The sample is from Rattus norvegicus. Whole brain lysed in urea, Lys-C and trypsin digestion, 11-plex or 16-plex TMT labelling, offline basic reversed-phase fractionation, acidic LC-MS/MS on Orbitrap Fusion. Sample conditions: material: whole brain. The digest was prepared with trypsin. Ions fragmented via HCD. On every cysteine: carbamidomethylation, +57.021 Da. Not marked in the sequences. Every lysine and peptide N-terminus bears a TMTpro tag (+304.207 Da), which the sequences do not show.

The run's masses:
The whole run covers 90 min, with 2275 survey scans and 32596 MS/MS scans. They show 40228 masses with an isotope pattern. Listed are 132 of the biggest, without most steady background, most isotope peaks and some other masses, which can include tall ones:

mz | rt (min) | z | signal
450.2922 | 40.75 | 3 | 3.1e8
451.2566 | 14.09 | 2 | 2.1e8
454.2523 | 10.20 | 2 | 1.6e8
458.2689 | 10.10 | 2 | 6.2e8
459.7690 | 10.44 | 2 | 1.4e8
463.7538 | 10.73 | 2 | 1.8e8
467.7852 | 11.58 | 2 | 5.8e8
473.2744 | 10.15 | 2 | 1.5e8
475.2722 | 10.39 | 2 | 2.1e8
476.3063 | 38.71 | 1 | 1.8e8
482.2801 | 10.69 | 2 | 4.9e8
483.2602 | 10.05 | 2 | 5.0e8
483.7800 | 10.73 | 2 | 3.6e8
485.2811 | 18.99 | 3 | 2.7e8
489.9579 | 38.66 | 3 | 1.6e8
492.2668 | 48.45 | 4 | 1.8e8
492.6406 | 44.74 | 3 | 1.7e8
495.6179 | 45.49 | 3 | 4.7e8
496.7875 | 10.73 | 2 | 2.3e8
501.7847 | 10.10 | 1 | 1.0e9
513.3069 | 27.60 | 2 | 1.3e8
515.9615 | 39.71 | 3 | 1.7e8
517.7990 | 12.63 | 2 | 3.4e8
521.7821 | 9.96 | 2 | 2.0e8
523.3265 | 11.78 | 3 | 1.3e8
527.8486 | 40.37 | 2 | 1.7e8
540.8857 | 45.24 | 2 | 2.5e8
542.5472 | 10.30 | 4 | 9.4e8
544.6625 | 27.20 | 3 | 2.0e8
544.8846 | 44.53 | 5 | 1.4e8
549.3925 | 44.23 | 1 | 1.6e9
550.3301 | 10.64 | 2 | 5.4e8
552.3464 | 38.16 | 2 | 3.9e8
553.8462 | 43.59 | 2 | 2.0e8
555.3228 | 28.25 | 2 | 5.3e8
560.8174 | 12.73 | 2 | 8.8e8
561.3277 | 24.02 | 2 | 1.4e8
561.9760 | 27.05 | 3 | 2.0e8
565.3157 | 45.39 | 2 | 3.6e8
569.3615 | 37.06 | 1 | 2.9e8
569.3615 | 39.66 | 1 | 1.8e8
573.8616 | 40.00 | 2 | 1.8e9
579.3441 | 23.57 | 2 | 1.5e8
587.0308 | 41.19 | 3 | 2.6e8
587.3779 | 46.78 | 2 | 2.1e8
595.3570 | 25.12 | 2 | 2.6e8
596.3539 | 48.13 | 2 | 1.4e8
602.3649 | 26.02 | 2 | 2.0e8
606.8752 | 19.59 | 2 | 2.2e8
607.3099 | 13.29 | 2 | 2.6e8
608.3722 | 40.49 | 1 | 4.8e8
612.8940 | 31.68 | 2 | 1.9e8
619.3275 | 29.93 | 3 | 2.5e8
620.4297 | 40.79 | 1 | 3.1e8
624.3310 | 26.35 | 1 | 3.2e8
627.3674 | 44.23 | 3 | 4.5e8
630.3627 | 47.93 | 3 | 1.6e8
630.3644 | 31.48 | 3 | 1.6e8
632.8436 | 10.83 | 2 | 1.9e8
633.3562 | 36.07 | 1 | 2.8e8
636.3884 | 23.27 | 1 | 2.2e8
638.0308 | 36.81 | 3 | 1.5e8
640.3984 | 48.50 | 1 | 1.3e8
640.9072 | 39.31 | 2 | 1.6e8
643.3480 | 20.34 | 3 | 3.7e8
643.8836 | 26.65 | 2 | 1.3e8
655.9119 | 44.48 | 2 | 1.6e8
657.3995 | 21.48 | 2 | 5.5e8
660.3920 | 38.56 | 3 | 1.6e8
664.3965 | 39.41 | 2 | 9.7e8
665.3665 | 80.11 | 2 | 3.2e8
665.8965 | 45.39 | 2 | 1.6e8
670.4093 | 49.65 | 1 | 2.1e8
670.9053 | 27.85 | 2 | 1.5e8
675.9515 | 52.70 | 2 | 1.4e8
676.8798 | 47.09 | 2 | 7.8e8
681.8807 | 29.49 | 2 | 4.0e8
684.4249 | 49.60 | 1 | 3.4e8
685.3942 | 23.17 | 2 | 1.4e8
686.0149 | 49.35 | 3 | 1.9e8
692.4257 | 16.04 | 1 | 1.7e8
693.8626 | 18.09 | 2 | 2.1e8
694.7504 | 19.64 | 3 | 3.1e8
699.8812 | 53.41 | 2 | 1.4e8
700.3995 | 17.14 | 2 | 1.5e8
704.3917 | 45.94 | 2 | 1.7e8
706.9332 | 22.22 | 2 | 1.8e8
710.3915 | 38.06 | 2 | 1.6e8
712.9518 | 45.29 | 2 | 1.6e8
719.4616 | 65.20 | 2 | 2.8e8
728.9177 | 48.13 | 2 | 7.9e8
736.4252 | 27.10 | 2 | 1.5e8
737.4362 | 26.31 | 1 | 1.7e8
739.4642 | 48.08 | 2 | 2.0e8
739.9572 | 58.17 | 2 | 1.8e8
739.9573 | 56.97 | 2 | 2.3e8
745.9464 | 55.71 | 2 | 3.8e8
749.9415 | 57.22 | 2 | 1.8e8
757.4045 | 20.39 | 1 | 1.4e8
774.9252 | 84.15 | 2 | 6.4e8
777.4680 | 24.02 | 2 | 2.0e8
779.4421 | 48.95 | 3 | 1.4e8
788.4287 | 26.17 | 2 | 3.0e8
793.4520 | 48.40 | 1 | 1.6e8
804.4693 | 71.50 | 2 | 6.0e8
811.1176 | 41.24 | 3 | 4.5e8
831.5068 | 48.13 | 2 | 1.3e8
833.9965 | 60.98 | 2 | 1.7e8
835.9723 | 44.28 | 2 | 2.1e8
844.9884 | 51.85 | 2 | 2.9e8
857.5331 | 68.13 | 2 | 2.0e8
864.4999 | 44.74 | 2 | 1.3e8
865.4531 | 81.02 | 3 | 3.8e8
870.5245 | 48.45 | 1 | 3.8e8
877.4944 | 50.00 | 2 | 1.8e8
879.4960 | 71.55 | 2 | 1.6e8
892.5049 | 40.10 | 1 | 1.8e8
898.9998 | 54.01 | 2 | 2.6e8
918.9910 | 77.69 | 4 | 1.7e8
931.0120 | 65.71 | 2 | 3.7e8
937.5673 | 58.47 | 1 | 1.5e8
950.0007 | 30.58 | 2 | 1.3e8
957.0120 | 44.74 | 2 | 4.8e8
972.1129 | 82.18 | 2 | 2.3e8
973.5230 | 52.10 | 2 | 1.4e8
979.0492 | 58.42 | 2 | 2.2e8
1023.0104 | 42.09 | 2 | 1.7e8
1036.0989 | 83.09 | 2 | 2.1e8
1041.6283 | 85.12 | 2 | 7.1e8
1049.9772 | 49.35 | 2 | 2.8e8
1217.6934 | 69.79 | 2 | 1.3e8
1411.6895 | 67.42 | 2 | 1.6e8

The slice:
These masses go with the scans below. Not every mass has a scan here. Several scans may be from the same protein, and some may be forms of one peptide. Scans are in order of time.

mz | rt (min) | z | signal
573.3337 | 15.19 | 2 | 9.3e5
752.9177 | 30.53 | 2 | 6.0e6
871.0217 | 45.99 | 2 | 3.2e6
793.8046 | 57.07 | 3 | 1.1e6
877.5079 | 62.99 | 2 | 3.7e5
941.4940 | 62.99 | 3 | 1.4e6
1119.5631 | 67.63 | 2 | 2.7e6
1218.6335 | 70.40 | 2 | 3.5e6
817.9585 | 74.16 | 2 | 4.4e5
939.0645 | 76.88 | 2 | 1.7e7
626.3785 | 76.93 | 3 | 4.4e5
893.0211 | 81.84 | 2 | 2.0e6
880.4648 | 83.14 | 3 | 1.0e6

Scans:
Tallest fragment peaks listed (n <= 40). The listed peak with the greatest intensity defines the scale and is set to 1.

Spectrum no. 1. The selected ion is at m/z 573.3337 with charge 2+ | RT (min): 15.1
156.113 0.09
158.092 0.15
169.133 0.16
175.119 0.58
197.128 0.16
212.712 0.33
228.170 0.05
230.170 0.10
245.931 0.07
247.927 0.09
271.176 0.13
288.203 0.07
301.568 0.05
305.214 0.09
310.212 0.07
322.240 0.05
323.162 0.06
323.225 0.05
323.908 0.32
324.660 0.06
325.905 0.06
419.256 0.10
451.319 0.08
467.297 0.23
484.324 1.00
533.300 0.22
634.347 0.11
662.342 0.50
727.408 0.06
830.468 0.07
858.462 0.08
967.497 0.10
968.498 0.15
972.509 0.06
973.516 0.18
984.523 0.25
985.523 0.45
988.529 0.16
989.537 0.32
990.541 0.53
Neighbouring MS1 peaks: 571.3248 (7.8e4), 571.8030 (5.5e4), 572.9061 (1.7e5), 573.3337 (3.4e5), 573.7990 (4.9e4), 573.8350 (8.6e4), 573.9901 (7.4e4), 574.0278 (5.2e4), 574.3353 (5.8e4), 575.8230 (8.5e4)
Possible sequences:
* NNEPVLR, probability 0.95
Protein: Phosphatase and actin regulator 3 (Phactr3, Q6RFY2)
Annotation:
y1-NH3+	158.092
int PV-CO	169.133
y1+	175.119
int PV	197.128
y2-NH3+	271.176
y2+	288.203
tag ion	305.214
int PVL	310.212
b1+	419.256
y4-NH3+	467.297
y4+	484.324
b2+	533.300
a3+	634.347
b3+	662.342
y6+	727.408
a5+	830.468
b5+	858.462

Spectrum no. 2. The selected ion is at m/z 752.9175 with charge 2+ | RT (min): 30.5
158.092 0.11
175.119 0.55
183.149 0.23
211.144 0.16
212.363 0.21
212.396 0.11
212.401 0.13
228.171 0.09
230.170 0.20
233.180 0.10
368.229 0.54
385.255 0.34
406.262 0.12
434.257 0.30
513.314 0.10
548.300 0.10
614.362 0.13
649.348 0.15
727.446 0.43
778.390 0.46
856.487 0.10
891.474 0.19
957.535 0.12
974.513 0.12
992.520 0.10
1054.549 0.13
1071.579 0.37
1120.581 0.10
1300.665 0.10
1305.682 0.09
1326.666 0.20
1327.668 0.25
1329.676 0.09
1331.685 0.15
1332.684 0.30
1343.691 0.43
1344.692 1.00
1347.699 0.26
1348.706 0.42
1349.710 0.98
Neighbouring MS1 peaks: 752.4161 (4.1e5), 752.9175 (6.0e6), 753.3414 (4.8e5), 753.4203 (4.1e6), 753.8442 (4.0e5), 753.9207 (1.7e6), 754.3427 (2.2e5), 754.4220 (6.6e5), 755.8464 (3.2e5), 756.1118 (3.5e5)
Possible sequences:
* ENTELTQPLR, probability 0.99
Protein: Afadin (Afdn, O35889)
Annotation:
y1-NH3+	158.092
y1+	175.119
int PL-CO	183.149
int PL	211.144
y3-NH3+	368.229
y3+	385.255
a1+	406.262
b1+	434.257
y4+	513.314
b2+	548.300
y5+	614.362
b3+	649.348
y6+	727.446
b4+	778.390
y7+	856.487
b5+	891.474
y8+	957.535
b6-H2O+	974.513
b6+	992.520
y9-NH3+	1054.549
y9+	1071.579
b7+	1120.581

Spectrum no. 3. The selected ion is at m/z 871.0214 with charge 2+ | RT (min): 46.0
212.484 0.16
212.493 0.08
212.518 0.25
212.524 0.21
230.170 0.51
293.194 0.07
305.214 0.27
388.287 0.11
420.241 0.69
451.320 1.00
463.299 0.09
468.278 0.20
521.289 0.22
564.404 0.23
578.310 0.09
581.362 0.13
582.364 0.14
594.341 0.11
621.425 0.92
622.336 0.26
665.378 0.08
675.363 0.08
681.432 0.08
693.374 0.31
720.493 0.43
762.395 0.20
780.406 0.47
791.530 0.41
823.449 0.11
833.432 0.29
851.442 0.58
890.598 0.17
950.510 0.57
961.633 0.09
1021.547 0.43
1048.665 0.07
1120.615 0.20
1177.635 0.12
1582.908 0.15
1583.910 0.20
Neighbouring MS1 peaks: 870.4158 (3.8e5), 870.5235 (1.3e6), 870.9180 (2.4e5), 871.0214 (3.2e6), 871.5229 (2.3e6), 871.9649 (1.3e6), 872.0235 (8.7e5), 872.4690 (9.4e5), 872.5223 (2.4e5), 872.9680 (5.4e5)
Possible sequences:
* DTTASAVAVGLK, probability 0.99
Protein: Trifunctional enzyme subunit alpha, mitochondrial (Hadha, Q64428)
Annotation:
tag ion	305.214
b1+	420.241
y1+	451.320
b2+	521.289
y2+	564.404
a3+	594.341
y3+	621.425
b3+	622.336
a4+	665.378
b4-H2O+	675.363
b4+	693.374
y4+	720.493
b5-H2O+	762.395
b5+	780.406
y5+	791.530
a6+	823.449
b6-H2O+	833.432
b6+	851.442
y6+	890.598
b7+	950.510
y7+	961.633
b8+	1021.547
y8+	1048.665
b9+	1120.615
b10+	1177.635

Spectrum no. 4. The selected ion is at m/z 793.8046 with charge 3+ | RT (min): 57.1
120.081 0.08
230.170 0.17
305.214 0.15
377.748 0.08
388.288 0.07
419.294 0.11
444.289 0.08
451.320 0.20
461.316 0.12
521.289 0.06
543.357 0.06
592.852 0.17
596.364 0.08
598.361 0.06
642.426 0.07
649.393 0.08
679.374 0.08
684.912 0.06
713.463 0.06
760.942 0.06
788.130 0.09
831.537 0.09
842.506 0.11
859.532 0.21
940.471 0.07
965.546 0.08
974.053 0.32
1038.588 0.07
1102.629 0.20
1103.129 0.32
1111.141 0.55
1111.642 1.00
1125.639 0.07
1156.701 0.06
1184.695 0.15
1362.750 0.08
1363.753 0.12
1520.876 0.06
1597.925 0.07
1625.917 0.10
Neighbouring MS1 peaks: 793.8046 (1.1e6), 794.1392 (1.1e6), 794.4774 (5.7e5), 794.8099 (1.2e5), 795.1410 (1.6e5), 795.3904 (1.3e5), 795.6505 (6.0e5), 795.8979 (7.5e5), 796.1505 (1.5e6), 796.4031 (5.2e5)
Possible sequences:
* RVVAEPVELAQEFRK, probability 0.99
Protein: NADH dehydrogenase [ubiquinone] iron-sulfur protein 3, mitochondrial (Ndufs3, D3ZG43)
Annotation:
imm(F)	120.081
tag ion	305.214
y3++	377.748
y1+	451.320
b1+	461.316
b2-NH3+	543.357
b8++	592.852
y7++	598.361
b3-NH3+	642.426
b9++	649.393
b10++	684.912
b4-NH3+	713.463
y10++	760.942
precursor-NH3+++	788.130
a5+	831.537
b5-NH3+	842.506
b5+	859.532
a8+	1156.701
b8+	1184.695
y10+	1520.876
a12+	1597.925
b12+	1625.917

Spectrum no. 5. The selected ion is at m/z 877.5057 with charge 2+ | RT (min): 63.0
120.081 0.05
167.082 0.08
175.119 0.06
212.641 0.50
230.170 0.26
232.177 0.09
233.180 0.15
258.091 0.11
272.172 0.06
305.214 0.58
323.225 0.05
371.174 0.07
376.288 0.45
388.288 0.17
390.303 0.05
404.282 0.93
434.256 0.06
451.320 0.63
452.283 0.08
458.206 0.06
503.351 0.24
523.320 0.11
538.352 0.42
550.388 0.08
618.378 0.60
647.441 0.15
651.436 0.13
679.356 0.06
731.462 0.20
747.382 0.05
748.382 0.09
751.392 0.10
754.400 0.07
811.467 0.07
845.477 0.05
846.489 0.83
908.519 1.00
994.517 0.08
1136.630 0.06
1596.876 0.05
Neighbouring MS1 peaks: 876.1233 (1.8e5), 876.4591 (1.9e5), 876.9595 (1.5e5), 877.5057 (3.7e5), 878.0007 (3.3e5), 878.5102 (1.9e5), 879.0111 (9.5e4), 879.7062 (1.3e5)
Possible sequences:
* VVDLDPCLSK, probability 0.99
Protein: FAT atypical cadherin 1 (Fat1, A0A8I6AQL3)
Annotation:
int PC	258.091
tag ion	305.214
int PCL	371.174
a1+	376.288
b1+	404.282
y1+	451.320
int PCLS	458.206
b2+	503.351
y2+	538.352
b3+	618.378
y3+	651.436
b4+	731.462
y4+	811.467
b5+	846.489
y5+	908.519
y7+	1136.630

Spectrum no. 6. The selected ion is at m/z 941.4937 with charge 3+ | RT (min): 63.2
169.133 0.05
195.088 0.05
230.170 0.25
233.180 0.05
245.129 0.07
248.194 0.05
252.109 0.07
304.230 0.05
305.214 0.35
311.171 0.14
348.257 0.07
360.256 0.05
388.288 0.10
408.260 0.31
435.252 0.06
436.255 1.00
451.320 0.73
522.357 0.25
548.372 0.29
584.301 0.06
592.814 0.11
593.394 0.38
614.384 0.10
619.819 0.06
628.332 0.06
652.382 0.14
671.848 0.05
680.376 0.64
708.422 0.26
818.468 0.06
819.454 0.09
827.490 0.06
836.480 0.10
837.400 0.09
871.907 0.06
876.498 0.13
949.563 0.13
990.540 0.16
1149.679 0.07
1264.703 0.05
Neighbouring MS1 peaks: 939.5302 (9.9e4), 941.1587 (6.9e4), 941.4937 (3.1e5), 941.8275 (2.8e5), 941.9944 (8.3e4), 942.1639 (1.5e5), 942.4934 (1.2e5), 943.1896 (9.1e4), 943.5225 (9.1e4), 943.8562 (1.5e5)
Possible sequences:
* MPFPVNHGASSEDSLLQDAAK, probability 0.99
Protein: Ubiquitin carboxyl-terminal hydrolase isozyme L1 (Uchl1, Q00981)
Annotation:
int HG	195.088
int PF	245.129
int NH	252.109
tag ion	305.214
int PVN	311.171
a1+	408.260
b1+	436.255
y1+	451.320
y2+	522.357
b8-NH3++	584.301
b8++	592.814
y3+	593.394
b9-NH3++	619.819
b9++	628.332
a3+	652.382
b10++	671.848
b3+	680.376
y4+	708.422
y5-H2O+	818.468
y5-NH3+	819.454
y5+	836.480
b13++	837.400
b14-H2O++	871.907
b5+	876.498
y6+	949.563
b6+	990.540
y8+	1149.679
y9+	1264.703

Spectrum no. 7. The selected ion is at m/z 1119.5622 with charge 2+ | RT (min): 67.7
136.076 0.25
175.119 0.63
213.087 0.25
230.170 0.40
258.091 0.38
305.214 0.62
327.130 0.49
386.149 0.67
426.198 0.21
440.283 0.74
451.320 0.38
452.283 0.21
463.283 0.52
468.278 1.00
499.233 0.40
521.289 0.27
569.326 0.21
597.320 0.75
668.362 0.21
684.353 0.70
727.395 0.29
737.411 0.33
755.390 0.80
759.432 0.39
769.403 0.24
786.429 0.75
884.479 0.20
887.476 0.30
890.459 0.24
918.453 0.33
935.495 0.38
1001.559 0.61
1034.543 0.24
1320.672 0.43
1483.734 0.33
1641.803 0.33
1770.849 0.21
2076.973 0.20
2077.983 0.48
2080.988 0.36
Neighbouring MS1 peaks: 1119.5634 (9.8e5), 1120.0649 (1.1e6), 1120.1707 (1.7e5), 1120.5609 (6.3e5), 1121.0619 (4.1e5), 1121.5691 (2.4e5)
Possible sequences:
* YESAYGTQFTPCQLLR, probability 0.99
Protein: Trifunctional enzyme subunit alpha, mitochondrial (Hadha, Q64428)
Annotation:
imm(Y)	136.076
y1+	175.119
int PC	258.091
tag ion	305.214
int PCQ	386.149
a1+	440.283
b1+	468.278
int PCQL	499.233
a2+	569.326
b2+	597.320
b3+	684.353
a4+	727.395
b4+	755.390
y6-NH3+	769.403
y6+	786.429
y7+	887.476
a5+	890.459
b5+	918.453
y8+	1034.543
y11+	1320.672
y12+	1483.734
y14+	1641.803
y15+	1770.849

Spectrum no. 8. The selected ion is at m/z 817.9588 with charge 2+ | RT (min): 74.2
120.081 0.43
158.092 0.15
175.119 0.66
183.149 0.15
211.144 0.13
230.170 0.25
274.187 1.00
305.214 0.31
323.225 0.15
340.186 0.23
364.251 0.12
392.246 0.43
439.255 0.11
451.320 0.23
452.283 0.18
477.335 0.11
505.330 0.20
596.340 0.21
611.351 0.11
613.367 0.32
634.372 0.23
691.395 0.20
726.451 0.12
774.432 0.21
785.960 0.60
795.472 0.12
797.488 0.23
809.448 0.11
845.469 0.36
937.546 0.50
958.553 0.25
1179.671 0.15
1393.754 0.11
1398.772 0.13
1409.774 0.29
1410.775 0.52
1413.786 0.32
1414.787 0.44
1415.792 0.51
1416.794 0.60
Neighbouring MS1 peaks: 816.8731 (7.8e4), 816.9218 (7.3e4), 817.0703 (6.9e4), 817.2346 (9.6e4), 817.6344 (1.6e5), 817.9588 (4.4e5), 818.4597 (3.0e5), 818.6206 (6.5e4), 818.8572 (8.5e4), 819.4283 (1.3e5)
Possible sequences:
* SLEGM(ox)ALPLEVR, probability 0.99
Protein: Disco-interacting protein 2 homolog C (Dip2c, D3ZZB0)
Annotation:
y1-NH3+	158.092
y1+	175.119
y2+	274.187
tag ion	305.214
int PLE	340.186
a1+	364.251
b1+	392.246
int PLEV	439.255
a2+	477.335
b2+	505.330
y5-NH3+	596.340
y5+	613.367
b3+	634.372
b4+	691.395
y6+	726.451
b5-CH4SO+	774.432
precursor-CH4SO++	785.960
y7+	797.488
precursor-NH3++	809.448
b6-CH4SO+	845.469
y9-CH4SO+	937.546
b7-CH4SO+	958.553
y11-CH4SO+	1179.671

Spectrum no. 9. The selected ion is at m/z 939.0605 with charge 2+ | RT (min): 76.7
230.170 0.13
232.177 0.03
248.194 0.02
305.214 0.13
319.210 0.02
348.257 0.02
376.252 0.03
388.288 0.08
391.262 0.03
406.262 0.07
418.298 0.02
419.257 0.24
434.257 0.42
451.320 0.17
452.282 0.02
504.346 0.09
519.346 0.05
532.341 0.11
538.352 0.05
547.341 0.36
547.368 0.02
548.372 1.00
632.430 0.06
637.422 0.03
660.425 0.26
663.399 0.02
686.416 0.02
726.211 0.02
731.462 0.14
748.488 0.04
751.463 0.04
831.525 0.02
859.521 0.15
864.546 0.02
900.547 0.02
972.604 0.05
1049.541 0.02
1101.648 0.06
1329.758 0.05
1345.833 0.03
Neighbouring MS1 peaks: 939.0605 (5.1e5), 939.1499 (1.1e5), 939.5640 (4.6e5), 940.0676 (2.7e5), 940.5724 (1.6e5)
Possible sequences:
* ELIAQLELDPK, probability 0.90
Protein: Ephexin-1 (Ngef, Q5BKC9)
Annotation:
tag ion	305.214
a1+	406.262
b1+	434.257
y1+	451.320
a2+	519.346
b2+	547.341
y2+	548.372
a3+	632.430
b3+	660.425
y3+	663.399
b4+	731.462
a5+	831.525
b5+	859.521
b6+	972.604
b7+	1101.648
b9+	1329.758

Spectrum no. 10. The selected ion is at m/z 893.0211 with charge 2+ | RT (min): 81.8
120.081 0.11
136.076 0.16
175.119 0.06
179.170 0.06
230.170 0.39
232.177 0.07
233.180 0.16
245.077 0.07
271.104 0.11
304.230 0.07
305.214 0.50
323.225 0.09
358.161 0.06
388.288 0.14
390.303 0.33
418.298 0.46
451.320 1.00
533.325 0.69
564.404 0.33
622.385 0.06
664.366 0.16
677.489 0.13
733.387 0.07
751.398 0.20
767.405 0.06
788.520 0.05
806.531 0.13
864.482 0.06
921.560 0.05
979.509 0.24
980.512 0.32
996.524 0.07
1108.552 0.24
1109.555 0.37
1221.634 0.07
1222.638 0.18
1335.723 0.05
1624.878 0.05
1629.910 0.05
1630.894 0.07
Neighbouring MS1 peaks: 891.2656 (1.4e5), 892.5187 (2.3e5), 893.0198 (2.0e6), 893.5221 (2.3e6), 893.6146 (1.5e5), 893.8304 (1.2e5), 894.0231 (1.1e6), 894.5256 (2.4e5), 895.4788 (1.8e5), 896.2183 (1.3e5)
Possible sequences:
* IDMSLDEIIK, probability 0.99
Protein: UAP56-interacting factor (Fyttd1, Q7TQ84)
Annotation:
int DE	245.077
tag ion	305.214
int LDE	358.161
a1+	390.303
b1+	418.298
y1+	451.320
b2+	533.325
y2+	564.404
b3+	664.366
y3+	677.489
b4-H2O+	733.387
b4+	751.398
y4-H2O+	788.520
y4+	806.531
b5+	864.482
y5+	921.560
b6+	979.509
b7+	1108.552
b8+	1221.634

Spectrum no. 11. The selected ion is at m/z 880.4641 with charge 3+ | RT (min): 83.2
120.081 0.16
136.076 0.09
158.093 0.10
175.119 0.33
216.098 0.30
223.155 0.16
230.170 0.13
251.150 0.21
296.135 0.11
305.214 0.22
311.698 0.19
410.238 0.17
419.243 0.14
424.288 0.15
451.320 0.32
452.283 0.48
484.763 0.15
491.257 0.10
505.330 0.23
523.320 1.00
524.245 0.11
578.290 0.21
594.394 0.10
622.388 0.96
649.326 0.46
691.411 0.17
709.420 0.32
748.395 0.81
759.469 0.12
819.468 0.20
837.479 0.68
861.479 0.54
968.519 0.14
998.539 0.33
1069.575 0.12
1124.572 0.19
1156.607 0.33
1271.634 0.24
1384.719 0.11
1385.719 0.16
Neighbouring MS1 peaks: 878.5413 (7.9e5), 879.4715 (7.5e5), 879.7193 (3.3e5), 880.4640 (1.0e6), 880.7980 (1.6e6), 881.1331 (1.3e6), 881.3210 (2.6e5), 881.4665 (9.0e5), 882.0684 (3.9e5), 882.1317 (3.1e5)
Possible sequences:
* FAVSQMSSLLDSAHLVASSTQR, probability 0.99
Protein: AP-3 complex subunit delta-1 (Ap3d1, F7F0K5)
Annotation:
imm(F)	120.081
y1-NH3+	158.093
y1+	175.119
int SQ	216.098
int HL-CO	223.155
int HL	251.150
int SAH	296.135
tag ion	305.214
a1+	424.288
b1+	452.283
y4+	491.257
b2+	523.320
y5+	578.290
a3+	594.394
b3+	622.388
y6+	649.326
b4-H2O+	691.411
b4+	709.420
y7+	748.395
b5-H2O+	819.468
b5+	837.479
y8+	861.479
b6+	968.519
y9+	998.539
y10+	1069.575
b8-H2O+	1124.572
y11+	1156.607
y12+	1271.634
y13+	1384.719
y13+ M+1	1385.719

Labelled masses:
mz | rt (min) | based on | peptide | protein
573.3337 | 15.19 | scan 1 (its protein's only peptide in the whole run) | NNEPVLR | Phactr3 (rests on one peptide)
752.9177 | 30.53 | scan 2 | ENTELTQPLR | Afdn
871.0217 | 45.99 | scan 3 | DTTASAVAVGLK | Hadha
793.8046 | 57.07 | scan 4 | RVVAEPVELAQEFRK | Ndufs3
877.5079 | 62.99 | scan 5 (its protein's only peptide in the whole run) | VVDLDPCLSK | Fat1 (rests on one peptide)
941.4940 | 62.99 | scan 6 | MPFPVNHGASSEDSLLQDAAK | Uchl1
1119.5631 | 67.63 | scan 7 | YESAYGTQFTPCQLLR | Hadha
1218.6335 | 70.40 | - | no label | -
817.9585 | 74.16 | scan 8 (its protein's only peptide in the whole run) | SLEGM(ox)ALPLEVR | Dip2c (rests on one peptide)
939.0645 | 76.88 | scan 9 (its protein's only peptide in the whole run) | ELIAQLELDPK | Ngef (rests on one peptide)
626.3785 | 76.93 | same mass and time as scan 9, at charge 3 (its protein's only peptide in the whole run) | ELIAQLELDPK | Ngef (rests on one peptide)
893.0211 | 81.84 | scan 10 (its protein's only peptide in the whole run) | IDMSLDEIIK | Fyttd1 (rests on one peptide)
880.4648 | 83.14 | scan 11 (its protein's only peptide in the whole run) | FAVSQMSSLLDSAHLVASSTQR | Ap3d1 (rests on one peptide)

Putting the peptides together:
- Scans 3 and 7: 2 peptides of Trifunctional enzyme subunit alpha, mitochondrial (Hadha, Q64428). These scans cover residues 520-531 and 736-751 of its 763 residues.